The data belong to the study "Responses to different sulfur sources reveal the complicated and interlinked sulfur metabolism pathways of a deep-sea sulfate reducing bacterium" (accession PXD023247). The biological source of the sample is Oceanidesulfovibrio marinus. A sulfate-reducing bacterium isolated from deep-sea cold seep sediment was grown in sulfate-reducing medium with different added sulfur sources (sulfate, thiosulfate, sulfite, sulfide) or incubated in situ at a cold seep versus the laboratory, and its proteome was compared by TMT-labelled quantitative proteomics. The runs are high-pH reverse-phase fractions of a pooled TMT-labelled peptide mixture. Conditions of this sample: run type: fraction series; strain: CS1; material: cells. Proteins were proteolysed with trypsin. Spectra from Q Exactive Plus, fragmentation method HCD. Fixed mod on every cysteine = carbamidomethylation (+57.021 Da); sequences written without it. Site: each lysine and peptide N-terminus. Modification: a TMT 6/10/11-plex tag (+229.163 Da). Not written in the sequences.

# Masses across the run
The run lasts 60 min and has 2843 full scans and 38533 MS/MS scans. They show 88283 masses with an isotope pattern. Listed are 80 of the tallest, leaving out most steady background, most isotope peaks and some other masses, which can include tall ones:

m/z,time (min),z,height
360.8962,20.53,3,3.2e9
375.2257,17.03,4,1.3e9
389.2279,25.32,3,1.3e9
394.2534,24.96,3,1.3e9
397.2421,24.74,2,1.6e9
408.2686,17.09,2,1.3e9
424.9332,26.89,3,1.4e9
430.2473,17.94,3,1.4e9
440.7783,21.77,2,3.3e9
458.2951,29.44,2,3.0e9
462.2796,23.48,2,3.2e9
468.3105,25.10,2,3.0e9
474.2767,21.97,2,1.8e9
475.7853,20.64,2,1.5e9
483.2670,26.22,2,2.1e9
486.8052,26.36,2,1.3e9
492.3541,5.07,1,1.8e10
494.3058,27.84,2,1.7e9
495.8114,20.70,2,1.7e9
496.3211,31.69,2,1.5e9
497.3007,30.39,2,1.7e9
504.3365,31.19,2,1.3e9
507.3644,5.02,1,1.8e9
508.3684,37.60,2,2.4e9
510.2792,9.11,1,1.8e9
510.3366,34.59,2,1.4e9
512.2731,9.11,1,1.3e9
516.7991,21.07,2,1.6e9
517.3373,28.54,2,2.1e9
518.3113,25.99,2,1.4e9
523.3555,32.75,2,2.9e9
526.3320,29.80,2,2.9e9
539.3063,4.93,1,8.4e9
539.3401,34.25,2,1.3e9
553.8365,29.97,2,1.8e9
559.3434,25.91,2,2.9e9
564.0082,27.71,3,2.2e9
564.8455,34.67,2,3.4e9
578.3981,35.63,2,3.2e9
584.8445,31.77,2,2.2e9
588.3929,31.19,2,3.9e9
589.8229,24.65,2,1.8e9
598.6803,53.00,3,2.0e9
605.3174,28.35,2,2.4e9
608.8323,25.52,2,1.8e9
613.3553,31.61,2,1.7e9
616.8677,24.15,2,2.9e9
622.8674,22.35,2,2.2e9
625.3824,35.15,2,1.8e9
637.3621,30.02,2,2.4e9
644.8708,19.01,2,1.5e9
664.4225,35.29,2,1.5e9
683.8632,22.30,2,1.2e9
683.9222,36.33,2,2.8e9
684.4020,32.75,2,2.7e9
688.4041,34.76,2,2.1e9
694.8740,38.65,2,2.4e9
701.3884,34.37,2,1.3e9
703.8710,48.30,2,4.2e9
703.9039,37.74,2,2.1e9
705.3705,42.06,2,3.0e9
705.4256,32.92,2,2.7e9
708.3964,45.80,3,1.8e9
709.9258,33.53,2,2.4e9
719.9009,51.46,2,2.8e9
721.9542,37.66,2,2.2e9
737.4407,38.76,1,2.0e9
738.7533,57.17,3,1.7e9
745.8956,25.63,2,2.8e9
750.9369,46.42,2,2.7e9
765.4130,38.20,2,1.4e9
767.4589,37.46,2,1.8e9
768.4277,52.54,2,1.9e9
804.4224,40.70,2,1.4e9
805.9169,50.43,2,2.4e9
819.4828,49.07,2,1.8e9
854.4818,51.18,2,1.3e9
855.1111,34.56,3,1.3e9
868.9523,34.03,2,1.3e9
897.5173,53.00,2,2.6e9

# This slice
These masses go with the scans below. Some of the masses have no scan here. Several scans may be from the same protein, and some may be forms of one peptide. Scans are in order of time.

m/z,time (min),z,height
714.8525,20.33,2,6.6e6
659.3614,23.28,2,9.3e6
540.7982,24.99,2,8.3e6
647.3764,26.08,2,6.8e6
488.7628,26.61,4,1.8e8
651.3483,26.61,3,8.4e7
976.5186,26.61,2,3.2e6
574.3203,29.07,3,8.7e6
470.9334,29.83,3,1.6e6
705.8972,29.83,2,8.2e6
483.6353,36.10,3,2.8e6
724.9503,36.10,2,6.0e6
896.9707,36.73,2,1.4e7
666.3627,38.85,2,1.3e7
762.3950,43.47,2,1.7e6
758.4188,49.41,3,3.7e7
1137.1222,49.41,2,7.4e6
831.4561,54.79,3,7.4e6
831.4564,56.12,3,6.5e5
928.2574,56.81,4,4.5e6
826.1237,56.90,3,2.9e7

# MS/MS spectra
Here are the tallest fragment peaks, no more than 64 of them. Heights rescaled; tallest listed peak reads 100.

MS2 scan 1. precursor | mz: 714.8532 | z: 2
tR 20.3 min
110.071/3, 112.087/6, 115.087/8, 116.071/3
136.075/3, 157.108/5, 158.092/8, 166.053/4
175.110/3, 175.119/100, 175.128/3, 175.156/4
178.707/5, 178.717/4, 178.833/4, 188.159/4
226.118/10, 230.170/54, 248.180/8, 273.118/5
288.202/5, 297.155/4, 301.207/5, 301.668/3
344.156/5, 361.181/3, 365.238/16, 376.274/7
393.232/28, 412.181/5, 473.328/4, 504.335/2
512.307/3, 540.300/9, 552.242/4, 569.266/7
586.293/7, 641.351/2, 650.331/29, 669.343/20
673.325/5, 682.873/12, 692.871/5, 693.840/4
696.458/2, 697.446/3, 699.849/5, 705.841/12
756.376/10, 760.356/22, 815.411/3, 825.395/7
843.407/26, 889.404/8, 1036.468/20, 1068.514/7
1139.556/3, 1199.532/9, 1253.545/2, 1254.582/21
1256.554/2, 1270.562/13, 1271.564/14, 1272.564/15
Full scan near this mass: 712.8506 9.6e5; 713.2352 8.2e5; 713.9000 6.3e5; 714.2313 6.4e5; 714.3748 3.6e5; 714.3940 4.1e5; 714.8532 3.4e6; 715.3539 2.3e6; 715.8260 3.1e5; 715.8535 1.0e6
Annotated peaks:
175.119,y1+
361.181,y3+
586.293,y5+
673.325,y6+
760.356,y7+
889.404,y8+
1036.468,y9+
393.232,b1+
540.300,b2+
669.343,b3+
756.376,b4+
843.407,b5+
1068.514,b7+
1139.556,b8+
1254.582,b9+
157.108,y1-H2O+
158.092,y1-NH3+
273.118,y2-NH3+
344.156,y3-NH3+
569.266,y5-NH3+
825.395,b5-H2O+
365.238,a1+
512.307,a2+
641.351,a3+
815.411,a5+
705.841,parent-H2O++
226.118,int(PQ)
297.155,int(PQA)
412.181,int(PQAD)
112.087,imm. R-NH3
136.075,imm. Y
230.170,tag ion
Candidate: YFESSPQADR
Certainty: 99%
Other possibilities: n/a

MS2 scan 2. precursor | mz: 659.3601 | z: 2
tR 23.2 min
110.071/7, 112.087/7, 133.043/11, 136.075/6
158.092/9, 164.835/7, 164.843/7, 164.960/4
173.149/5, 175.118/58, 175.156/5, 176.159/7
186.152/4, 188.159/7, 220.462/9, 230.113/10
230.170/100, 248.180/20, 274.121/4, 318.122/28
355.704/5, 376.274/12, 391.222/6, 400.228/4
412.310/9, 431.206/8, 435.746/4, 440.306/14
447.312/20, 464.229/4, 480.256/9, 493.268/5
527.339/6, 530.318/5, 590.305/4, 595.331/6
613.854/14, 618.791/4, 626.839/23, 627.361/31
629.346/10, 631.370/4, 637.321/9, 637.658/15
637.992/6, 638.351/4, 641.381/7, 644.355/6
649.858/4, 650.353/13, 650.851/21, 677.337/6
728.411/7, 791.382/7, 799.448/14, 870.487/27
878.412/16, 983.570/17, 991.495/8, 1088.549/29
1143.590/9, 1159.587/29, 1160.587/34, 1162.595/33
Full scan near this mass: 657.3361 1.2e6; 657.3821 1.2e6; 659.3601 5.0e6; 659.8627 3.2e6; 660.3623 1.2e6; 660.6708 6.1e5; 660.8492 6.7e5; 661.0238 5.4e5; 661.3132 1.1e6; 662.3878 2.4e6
Annotated peaks:
175.118,y1+
590.305,y5+
677.337,y6+
791.382,y7+
878.412,y8+
991.495,y9+
440.306,b2+
527.339,b3+
641.381,b4+
728.411,b5+
799.448,b6+
870.487,b7+
983.570,b8+
1143.590,b9+
158.092,y1-NH3+
318.122,y2-NH3+
431.206,y3-NH3+
412.310,a2+
650.353,parent-H2O++
650.851,parent-NH3++
230.113,int(SAA)
112.087,imm. R-NH3
133.043,imm. C(cam)
230.170,tag ion
Candidate: PLSNSAALCR
Certainty: 99%
Other possibilities: n/a

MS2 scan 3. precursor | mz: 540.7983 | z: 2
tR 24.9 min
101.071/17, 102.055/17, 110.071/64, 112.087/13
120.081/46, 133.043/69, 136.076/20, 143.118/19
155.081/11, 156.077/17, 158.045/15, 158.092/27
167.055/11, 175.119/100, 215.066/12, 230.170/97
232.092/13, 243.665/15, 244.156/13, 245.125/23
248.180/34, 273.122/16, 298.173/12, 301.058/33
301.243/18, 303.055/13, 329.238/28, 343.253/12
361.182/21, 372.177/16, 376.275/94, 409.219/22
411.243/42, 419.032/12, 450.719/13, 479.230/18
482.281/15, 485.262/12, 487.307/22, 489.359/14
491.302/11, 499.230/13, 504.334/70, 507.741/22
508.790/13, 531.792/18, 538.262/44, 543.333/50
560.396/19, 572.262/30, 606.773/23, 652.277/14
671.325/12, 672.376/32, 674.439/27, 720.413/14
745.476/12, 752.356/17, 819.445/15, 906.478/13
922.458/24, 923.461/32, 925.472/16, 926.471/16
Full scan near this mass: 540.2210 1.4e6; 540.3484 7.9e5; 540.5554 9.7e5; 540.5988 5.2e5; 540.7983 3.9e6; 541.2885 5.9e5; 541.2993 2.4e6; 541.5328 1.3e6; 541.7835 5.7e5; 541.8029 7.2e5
Annotated peaks:
175.119,y1+
409.219,y3+
538.262,y4+
752.356,y6+
329.238,b1+
543.333,b3+
672.376,b4+
819.445,b5+
906.478,b6+
158.092,y1-NH3+
245.125,y2-NH3+
301.243,a1+
531.792,parent-H2O++
102.055,imm. E
112.087,imm. R-NH3
120.081,imm. F
230.170,tag ion
Candidate: VVDEFSR
Certainty: 95%
Other possibilities: n/a

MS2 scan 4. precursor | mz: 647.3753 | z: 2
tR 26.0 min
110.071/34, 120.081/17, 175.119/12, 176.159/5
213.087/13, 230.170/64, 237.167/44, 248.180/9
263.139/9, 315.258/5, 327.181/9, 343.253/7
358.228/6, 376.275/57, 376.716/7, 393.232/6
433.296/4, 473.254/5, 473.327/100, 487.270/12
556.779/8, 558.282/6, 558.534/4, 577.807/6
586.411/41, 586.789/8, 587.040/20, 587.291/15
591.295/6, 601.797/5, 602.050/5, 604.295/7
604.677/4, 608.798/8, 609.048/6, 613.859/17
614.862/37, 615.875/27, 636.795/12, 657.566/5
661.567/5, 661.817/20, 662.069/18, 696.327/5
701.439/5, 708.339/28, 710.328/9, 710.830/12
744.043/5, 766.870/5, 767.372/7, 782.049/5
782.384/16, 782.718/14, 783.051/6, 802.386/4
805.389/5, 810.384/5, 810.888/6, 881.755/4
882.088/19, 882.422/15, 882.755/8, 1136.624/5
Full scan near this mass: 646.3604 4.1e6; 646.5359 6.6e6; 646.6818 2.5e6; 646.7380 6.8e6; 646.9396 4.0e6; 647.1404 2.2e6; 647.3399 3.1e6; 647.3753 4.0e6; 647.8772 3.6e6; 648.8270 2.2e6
Annotated peaks:
376.275,y1+
586.411,y3+
701.439,y4+
393.232,b1+
708.339,b4+
805.389,b5+
230.170,tag ion
Candidate: YAEDPIK
Certainty: 98%
Other possibilities: n/a

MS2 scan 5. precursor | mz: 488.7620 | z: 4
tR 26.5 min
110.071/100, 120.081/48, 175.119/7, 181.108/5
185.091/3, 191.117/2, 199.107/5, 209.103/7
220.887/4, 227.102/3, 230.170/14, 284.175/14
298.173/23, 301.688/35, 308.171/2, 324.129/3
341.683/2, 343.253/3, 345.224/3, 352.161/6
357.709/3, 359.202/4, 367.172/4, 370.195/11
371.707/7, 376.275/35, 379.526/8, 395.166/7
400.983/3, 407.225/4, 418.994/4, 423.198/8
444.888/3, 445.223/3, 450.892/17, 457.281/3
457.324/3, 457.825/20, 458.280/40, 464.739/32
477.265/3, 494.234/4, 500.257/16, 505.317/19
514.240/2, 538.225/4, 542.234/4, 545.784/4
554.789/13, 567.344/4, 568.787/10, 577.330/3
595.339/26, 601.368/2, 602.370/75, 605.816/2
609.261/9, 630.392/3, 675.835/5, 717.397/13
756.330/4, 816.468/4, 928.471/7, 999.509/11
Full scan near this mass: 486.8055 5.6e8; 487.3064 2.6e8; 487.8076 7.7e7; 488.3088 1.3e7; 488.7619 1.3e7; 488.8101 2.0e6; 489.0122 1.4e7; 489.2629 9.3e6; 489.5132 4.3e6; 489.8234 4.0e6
Annotated peaks:
376.275,y1+
505.317,y2+
602.370,y3+
301.688,y3++
717.397,y4+
359.202,y4++
816.468,y5+
477.265,y6++
605.816,y9++
343.253,b1+
458.280,b2+
595.339,b3+
298.173,b3++
371.707,b4++
407.225,b5++
928.471,b6+
464.739,b6++
999.509,b7+
500.257,b7++
568.787,b8++
379.526,b8+++
675.835,b10++
450.892,b10+++
577.330,b3-H2O+
567.344,a3+
181.108,int(AH-CO)
199.107,int(PE-CO)
209.103,int(AH)
227.102,int(PE)
308.171,int(AHV)
324.129,int(DAH)
352.161,int(HVD)
395.166,int(ADAH)
423.198,int(DAHV)
110.071,imm. H
120.081,imm. F
230.170,tag ion
Candidate: IDHFADAHVDPEK
Certainty: 99%
Other possibilities: n/a

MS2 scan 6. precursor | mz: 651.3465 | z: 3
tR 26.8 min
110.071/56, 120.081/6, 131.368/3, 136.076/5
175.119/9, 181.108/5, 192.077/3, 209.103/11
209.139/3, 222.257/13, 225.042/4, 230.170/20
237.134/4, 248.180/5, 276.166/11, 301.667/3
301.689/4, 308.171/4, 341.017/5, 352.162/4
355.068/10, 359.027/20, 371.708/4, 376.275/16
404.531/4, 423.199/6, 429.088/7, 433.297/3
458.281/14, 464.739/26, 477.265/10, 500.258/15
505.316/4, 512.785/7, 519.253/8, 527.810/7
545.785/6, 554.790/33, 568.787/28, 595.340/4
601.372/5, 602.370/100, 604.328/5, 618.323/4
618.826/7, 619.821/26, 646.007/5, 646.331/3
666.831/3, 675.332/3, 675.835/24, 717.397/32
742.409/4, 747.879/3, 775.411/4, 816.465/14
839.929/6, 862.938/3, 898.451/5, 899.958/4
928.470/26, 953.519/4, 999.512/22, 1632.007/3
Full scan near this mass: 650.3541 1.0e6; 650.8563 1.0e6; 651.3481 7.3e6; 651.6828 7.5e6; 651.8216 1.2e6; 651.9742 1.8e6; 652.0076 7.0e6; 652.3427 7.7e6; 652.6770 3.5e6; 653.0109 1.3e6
The same neutral mass as scan 5, at another charge and at about the same time. Recurring here: that scan's b10++, y1+, y2+, y3+, y3++, y4+, y5+ and y6++.
Annotated peaks:
376.275,y1+
505.316,y2+
602.370,y3+
301.689,y3++
717.397,y4+
816.465,y5+
953.519,y6+
477.265,y6++
512.785,y7++
747.879,y11++
458.281,b2+
595.340,b3+
742.409,b4+
371.708,b4++
928.470,b6+
464.739,b6++
999.512,b7+
500.258,b7++
568.787,b8++
618.323,b9++
675.835,b10++
666.831,b10-H2O++
181.108,int(AH-CO)
209.103,int(AH)
209.139,int(HV-CO)
237.134,int(HV)
308.171,int(AHV)
352.162,int(HVD)
423.199,int(DAHV)
110.071,imm. H
120.081,imm. F
230.170,tag ion
618.826,b9++ 13C
Candidate: IDHFADAHVDPEK
Certainty: 99%
Other possibilities: n/a

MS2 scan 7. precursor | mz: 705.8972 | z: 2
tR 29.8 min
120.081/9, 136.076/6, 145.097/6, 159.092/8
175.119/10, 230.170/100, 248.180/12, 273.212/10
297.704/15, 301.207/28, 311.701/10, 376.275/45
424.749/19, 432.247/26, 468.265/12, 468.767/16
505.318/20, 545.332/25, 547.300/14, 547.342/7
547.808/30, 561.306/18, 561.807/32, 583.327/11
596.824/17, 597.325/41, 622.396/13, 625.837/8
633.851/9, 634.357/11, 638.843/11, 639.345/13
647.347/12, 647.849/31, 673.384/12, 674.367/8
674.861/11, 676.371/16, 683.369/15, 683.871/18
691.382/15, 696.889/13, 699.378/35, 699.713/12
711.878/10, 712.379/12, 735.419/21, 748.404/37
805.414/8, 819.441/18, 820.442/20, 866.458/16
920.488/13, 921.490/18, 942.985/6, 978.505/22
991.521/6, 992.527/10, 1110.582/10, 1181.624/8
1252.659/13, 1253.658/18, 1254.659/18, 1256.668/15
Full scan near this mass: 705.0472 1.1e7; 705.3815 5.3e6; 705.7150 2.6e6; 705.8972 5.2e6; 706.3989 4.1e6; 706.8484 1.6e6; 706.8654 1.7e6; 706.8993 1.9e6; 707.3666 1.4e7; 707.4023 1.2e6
Annotated peaks:
376.275,y1+
547.342,y3+
735.419,y5+
866.458,y6+
1110.582,y8+
301.207,b1+
432.247,b2+
545.332,b3+
676.371,b4+
273.212,a1+
696.889,parent-H2O++
230.170,tag ion
Candidate: AMLMSTGNK
Certainty: 99%
Other possibilities: n/a

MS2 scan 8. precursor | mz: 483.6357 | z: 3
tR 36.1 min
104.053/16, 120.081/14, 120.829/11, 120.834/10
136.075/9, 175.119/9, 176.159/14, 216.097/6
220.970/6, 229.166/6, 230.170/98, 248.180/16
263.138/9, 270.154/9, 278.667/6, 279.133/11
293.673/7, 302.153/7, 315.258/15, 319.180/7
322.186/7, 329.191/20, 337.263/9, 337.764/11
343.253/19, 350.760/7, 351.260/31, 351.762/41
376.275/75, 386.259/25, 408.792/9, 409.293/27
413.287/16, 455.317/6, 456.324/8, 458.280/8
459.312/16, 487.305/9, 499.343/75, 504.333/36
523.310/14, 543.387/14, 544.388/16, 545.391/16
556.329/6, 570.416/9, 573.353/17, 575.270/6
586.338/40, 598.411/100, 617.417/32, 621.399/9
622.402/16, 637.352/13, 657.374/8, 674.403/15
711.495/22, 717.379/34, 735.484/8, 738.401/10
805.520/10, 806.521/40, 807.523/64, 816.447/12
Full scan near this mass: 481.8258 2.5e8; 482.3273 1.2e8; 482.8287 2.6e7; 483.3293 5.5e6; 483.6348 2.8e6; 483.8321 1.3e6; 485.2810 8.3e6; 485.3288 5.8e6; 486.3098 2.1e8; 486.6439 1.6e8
Annotated peaks:
376.275,y1+
523.310,y2+
637.352,y3+
319.180,y3++
738.401,y4+
386.259,b2+
499.343,b3+
598.411,b4+
711.495,b5+
459.312,y2-CH4SO+
573.353,y3-CH4SO+
674.403,y4-CH4SO+
570.416,a4+
104.053,imm. M
230.170,tag ion
Candidate: GVLVITNM[+15.9949]K
Certainty: 99%
Other possibilities: n/a

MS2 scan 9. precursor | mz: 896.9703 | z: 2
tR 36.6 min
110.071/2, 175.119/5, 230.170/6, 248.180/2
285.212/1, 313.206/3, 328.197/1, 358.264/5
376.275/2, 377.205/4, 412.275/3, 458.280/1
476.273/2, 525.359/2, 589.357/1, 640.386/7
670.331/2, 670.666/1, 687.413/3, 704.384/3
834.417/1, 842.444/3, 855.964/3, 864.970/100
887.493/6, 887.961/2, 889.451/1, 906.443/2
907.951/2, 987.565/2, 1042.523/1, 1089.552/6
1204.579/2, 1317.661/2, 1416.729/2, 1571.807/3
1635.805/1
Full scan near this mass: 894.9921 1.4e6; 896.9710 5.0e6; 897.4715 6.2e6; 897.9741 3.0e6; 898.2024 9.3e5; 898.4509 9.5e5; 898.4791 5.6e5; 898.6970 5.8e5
Annotated peaks:
175.119,y1+
687.413,y7+
887.493,y9+
1089.552,y11+
1204.579,y12+
1317.661,y13+
1416.729,y14+
377.205,b1+
476.273,b2+
589.357,b3+
704.384,b4+
906.443,b6+
328.197,y3-NH3+
412.275,b2-CH4SO+
525.359,b3-CH4SO+
640.386,b4-CH4SO+
842.444,b6-CH4SO+
1042.523,b8-CH4SO+
864.970,parent-CH4SO++
887.961,parent-H2O++
230.170,tag ion
Candidate: M[+15.9949]VIDSDAEASALGLR
Certainty: 99%
Other possibilities: n/a

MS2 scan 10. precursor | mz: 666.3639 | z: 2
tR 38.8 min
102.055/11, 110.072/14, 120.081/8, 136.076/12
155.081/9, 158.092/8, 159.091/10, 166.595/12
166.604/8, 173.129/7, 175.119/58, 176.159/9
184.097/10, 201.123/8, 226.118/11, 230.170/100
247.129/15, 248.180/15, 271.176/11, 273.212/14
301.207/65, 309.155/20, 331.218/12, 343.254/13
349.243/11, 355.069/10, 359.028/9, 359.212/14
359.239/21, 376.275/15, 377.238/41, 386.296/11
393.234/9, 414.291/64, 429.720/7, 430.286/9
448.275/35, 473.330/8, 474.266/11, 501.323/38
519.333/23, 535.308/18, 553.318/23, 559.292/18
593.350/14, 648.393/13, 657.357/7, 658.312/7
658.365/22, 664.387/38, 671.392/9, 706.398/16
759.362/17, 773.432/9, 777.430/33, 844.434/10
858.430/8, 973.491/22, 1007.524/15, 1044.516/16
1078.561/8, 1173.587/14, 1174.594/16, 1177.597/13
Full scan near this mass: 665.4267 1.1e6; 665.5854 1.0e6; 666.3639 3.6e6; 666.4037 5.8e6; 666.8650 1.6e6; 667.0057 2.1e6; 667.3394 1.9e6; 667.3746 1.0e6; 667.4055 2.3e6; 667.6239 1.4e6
Annotated peaks:
175.119,y1+
359.239,y3+
773.432,y6+
359.212,b1+
559.292,b3+
658.365,b4+
844.434,b5+
973.491,b6+
1044.516,b7+
158.092,y1-NH3+
271.176,y2-NH3+
331.218,a1+
657.357,parent-H2O++
102.055,imm. E
159.091,imm. W
230.170,tag ion
Candidate: EAEVWEALR
Certainty: 99%
Other possibilities: n/a

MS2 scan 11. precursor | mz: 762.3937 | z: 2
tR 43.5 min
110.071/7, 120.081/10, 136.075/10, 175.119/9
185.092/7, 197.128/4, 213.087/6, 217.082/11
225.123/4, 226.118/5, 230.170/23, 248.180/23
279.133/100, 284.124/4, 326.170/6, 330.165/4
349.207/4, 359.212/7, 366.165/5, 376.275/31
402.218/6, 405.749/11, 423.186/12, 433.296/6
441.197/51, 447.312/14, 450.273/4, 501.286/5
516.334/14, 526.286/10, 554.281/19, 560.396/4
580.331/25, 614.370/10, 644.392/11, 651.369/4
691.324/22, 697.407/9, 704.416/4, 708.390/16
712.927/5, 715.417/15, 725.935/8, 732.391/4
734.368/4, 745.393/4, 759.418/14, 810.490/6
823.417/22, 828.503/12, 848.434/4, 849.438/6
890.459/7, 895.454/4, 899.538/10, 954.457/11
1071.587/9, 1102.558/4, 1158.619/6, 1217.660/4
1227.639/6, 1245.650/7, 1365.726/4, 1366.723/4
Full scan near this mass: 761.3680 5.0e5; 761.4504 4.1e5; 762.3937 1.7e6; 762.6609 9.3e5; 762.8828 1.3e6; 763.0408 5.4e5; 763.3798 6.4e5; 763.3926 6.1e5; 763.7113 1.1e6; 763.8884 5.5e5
Annotated peaks:
279.133,y2+
366.165,y3+
402.218,b2+
501.286,b3+
614.370,b4+
715.417,b5+
828.503,b6+
899.538,b7+
1071.587,b9+
1158.619,b10+
1245.650,b11+
697.407,b5-H2O+
810.490,b6-H2O+
1227.639,b11-H2O+
1217.660,a11+
136.075,imm. Y
230.170,tag ion
Candidate: GDVLTIAGDSSPY
Certainty: 99%
Other possibilities: n/a

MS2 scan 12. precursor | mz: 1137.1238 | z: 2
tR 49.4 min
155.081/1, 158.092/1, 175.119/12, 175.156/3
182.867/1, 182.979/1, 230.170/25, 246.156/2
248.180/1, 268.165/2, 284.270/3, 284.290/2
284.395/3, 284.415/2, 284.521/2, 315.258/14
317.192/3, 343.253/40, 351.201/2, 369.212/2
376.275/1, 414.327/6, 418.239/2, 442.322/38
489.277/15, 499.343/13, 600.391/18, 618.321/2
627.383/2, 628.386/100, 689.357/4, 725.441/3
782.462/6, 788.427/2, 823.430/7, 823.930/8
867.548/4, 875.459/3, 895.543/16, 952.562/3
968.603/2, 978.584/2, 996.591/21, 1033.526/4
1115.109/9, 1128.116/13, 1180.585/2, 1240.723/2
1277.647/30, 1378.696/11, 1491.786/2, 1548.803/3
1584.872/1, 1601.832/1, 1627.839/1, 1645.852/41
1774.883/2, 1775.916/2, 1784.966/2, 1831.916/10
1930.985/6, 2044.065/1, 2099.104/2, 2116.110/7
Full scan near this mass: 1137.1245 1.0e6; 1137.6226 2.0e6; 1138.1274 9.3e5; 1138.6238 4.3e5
Annotated peaks:
175.119,y1+
246.156,y2+
317.192,y3+
418.239,y4+
489.277,y5+
618.321,y6+
689.357,y7+
788.427,y8+
875.459,y9+
1033.526,y11+
1180.585,y12+
1277.647,y13+
1378.696,y14+
1491.786,y15+
1548.803,y16+
1645.852,y17+
823.430,y17++
1774.883,y18+
1831.916,y19+
1930.985,y20+
343.253,b1+
442.322,b2+
499.343,b3+
628.386,b4+
725.441,b5+
782.462,b6+
895.543,b7+
996.591,b8+
1240.723,b10+
1584.872,b14+
1784.966,b16+
2099.104,b20+
158.092,y1-NH3+
1627.839,y17-H2O+
978.584,b8-H2O+
315.258,a1+
414.327,a2+
600.391,a4+
867.548,a7+
968.603,a8+
1128.116,parent-H2O++
155.081,int(PG)
268.165,int(PGL)
369.212,int(PGLT)
230.170,tag ion
823.930,y17++ 13C
Candidate: LVGEPGLTPFGTSVAEATAAR
Certainty: 99%
Other possibilities: n/a

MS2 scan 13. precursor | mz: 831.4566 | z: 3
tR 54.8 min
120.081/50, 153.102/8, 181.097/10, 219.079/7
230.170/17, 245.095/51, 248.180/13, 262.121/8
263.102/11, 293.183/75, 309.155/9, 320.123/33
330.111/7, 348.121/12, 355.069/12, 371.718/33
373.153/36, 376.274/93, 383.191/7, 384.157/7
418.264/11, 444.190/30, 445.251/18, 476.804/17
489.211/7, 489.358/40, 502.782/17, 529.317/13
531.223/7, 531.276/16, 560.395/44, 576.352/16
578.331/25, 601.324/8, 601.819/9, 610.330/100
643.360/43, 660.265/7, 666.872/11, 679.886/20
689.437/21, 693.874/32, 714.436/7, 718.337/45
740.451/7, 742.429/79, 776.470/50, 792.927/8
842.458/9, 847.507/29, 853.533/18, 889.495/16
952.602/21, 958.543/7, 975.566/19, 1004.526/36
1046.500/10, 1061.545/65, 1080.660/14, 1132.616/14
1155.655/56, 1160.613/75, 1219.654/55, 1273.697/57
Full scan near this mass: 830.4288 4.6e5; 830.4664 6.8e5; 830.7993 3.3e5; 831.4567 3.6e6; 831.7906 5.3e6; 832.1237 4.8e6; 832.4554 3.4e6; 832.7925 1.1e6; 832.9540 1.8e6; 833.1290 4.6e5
Annotated peaks:
376.274,y1+
489.358,y2+
560.395,y3+
689.437,y4+
776.470,y5+
847.507,y6+
975.566,y7+
1219.654,y9+
610.330,y9++
666.872,y10++
529.317,b3+
643.360,b4+
742.429,b5+
889.495,b6+
1004.526,b7+
1061.545,b8+
1160.613,b9+
1273.697,b10+
958.543,y7-NH3+
1155.655,y9-CH4SO+
578.331,y9-CH4SO++
601.324,y9-H2O++
601.819,y9-NH3++
714.436,a5+
1132.616,a9+
245.095,int(PM[+15.9949])
263.102,int(FD)
320.123,int(FDG)
373.153,int(PM[+15.9949]Q)
444.190,int(PM[+15.9949]QA)
531.223,int(PM[+15.9949]QAS)
660.265,int(PM[+15.9949]QASE)
120.081,imm. F
230.170,tag ion
Candidate: DLANVFDGVIPM[+15.9949]QASEAIK
Certainty: 99%
Other possibilities: n/a

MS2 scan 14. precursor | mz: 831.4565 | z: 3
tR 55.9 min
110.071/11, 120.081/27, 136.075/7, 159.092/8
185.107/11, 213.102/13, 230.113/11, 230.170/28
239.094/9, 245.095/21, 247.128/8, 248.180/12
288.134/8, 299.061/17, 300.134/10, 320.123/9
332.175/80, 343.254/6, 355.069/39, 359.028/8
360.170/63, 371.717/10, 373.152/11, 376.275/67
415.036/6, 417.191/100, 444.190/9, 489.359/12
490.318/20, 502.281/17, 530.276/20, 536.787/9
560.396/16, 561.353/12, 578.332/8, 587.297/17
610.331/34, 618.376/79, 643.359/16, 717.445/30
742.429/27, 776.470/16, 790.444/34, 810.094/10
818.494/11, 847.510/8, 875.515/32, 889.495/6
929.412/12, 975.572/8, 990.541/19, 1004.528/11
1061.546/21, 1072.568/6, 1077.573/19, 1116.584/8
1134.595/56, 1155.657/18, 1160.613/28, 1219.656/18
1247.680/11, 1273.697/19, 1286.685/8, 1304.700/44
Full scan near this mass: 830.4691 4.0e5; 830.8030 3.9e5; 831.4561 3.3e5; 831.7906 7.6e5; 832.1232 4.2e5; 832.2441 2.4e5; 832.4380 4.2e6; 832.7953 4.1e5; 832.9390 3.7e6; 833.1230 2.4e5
The same precursor as scan 13. Shared peaks include scan 13's y1+, y2+, y3+, y5+, y6+, y7+, y9+ and y9++.
Annotated peaks:
376.275,y1+
489.359,y2+
560.396,y3+
776.470,y5+
847.510,y6+
975.572,y7+
1219.656,y9+
610.331,y9++
643.359,b4+
742.429,b5+
889.495,b6+
1004.528,b7+
1061.546,b8+
1160.613,b9+
1273.697,b10+
1155.657,y9-CH4SO+
578.332,y9-CH4SO++
320.123,int(FDG)
373.152,int(PM[+15.9949]Q)
444.190,int(PM[+15.9949]QA)
120.081,imm. F
230.170,tag ion
Candidate: DLANVFDGVIPM[+15.9949]QASEAIK
Certainty: 98%
Other possibilities: n/a

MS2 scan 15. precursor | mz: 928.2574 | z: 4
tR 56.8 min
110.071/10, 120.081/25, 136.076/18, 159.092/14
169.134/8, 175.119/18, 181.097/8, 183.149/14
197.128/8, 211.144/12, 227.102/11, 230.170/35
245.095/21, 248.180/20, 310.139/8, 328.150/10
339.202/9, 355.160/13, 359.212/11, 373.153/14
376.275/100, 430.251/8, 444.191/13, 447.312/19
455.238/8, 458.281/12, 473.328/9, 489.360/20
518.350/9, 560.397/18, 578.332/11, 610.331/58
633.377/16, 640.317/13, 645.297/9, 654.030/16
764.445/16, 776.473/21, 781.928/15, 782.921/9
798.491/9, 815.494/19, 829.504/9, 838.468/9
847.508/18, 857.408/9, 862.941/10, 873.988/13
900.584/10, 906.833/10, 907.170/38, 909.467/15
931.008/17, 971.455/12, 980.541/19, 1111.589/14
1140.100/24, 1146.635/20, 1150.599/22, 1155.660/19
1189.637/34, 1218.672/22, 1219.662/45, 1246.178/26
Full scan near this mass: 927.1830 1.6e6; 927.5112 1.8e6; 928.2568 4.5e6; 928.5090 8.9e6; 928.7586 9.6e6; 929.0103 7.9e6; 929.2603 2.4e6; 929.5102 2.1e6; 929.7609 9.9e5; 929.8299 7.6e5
Compared with scan 13, the neutral mass is about 1217.65 Da heavier. Recurring here: that scan's y1+, y2+, y3+, y5+, y6+, y9+ and y9++.
Annotated peaks:
376.275,y1+
489.360,y2+
560.397,y3+
776.473,y5+
847.508,y6+
1219.662,y9+
610.331,y9++
359.212,b1+
430.251,b2+
781.928,b10++
838.468,b11++
873.988,b12++
931.008,b13++
980.541,b14++
1111.589,b16++
1140.100,b17++
1189.637,b18++
1246.178,b19++
829.504,y6-H2O+
1155.660,y9-CH4SO+
578.332,y9-CH4SO++
183.149,int(IP-CO)
211.144,int(IP)
245.095,int(PM[+15.9949])
373.153,int(PM[+15.9949]Q)
444.191,int(PM[+15.9949]QA)
120.081,imm. F
230.170,tag ion
Candidate: EAPFTLSDKDLANVFDGVIPM[+15.9949]QASEAIK
Certainty: 99%
Other possibilities: n/a

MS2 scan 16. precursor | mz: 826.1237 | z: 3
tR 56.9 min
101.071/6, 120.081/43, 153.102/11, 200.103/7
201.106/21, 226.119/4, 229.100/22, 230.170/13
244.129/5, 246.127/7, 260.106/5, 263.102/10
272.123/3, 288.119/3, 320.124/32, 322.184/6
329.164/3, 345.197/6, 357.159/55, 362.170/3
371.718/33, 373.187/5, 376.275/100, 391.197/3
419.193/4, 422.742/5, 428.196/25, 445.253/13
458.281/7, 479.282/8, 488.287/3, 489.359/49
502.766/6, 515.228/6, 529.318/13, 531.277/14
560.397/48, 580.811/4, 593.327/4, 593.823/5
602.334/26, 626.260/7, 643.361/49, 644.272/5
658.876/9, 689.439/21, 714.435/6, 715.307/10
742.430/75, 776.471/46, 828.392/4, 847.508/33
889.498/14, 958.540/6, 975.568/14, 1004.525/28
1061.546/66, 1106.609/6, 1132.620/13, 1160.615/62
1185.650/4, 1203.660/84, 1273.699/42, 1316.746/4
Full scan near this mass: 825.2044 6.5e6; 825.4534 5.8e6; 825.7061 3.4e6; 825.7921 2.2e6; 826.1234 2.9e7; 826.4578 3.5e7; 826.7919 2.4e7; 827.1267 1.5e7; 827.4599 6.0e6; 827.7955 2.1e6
Compared with scan 14, the neutral mass is about 16.00 Da lighter. Shared peaks include that scan's b9+, b10+, y1+, y2+, y3+, y5+, y6+ and y7+. Moved by the same mass, divided by the ion's charge: scan 14's y9+ to 1203.660, y9++ to 602.334.
Annotated peaks:
376.275,y1+
489.359,y2+
560.397,y3+
689.439,y4+
776.471,y5+
847.508,y6+
975.568,y7+
488.287,y7++
1106.609,y8+
1203.660,y9+
602.334,y9++
1316.746,y10+
658.876,y10++
345.197,b1+
458.281,b2+
529.318,b3+
643.361,b4+
742.430,b5+
889.498,b6+
1004.525,b7+
1061.546,b8+
1160.615,b9+
1273.699,b10+
958.540,y7-NH3+
479.282,y7-H2O++
1185.650,y9-H2O+
593.327,y9-H2O++
593.823,y9-NH3++
714.435,a5+
1132.620,a9+
200.103,int(QA)
201.106,int(PM-CO)
229.100,int(PM)
260.106,int(MQ)
263.102,int(FD)
272.123,int(DGV)
288.119,int(ASE)
320.124,int(FDG)
357.159,int(PMQ)
362.170,int(VFD)
419.193,int(VFDG)
428.196,int(PMQA)
515.228,int(PMQAS)
644.272,int(PMQASE)
101.071,imm. Q
120.081,imm. F
230.170,tag ion
Candidate: DLANVFDGVIPMQASEAIK
Certainty: 99%
Other possibilities: n/a

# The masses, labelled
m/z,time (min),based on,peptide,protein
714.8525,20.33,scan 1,YFESSPQADR,nadE
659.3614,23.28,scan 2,PLSNSAALCR,nadE
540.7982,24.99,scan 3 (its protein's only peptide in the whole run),VVDEFSR,HAMP domain-containing protein (A0A6P1ZFS9) (rests on one peptide)
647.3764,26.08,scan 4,YAEDPIK,nadE
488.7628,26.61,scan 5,IDHFADAHVDPEK,DUF3089 domain-containing protein (A0ABX6NFK3)
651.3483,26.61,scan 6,IDHFADAHVDPEK,DUF3089 domain-containing protein (A0ABX6NFK3)
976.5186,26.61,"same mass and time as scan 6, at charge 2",IDHFADAHVDPEK,DUF3089 domain-containing protein (A0ABX6NFK3)
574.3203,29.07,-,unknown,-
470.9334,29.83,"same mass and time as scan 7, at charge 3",AMLMSTGNK,nadE
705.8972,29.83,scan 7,AMLMSTGNK,nadE
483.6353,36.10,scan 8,GVLVITNM[+15.9949]K,DUF3089 domain-containing protein (A0ABX6NFK3)
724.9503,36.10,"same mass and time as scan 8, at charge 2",GVLVITNM[+15.9949]K,DUF3089 domain-containing protein (A0ABX6NFK3)
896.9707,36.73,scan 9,M[+15.9949]VIDSDAEASALGLR,P22 coat protein-gene protein 5 (A0A6P1ZLJ1)
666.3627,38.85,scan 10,EAEVWEALR,nadE
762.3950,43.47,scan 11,GDVLTIAGDSSPY,P22 coat protein-gene protein 5 (A0A6P1ZLJ1)
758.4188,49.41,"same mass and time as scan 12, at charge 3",LVGEPGLTPFGTSVAEATAAR,P22 coat protein-gene protein 5 (A0A6P1ZLJ1)
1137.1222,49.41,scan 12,LVGEPGLTPFGTSVAEATAAR,P22 coat protein-gene protein 5 (A0A6P1ZLJ1)
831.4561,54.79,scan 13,DLANVFDGVIPM[+15.9949]QASEAIK,P22 coat protein-gene protein 5 (A0A6P1ZLJ1)
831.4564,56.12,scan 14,DLANVFDGVIPM[+15.9949]QASEAIK,P22 coat protein-gene protein 5 (A0A6P1ZLJ1)
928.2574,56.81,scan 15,EAPFTLSDKDLANVFDGVIPM[+15.9949]QASEAIK,P22 coat protein-gene protein 5 (A0A6P1ZLJ1)
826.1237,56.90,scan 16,DLANVFDGVIPMQASEAIK,P22 coat protein-gene protein 5 (A0A6P1ZLJ1)

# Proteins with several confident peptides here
- Scans 1, 2, 4, 7 and 10: 5 peptides of Glutamine-dependent NAD(+) synthetase (nadE, A0A6P1ZIT3). These scans cover residues 94-103, 127-136, 164-170, 270-278 and 398-406 of its 551 residues.
- Scans 5, 6 and 8: 2 peptides of DUF3089 domain-containing protein (E8L03_10745, A0ABX6NFK3). These scans cover residues 244-265 of its 315 residues.
- Scans 9, 11, 12, 13, 14, 15 and 16: 5 peptides of P22 coat protein-gene protein 5 (DQK91_08575, A0A6P1ZLJ1). These scans cover residues 84-111, 131-151, 166-180 and 259-271 of its 384 residues.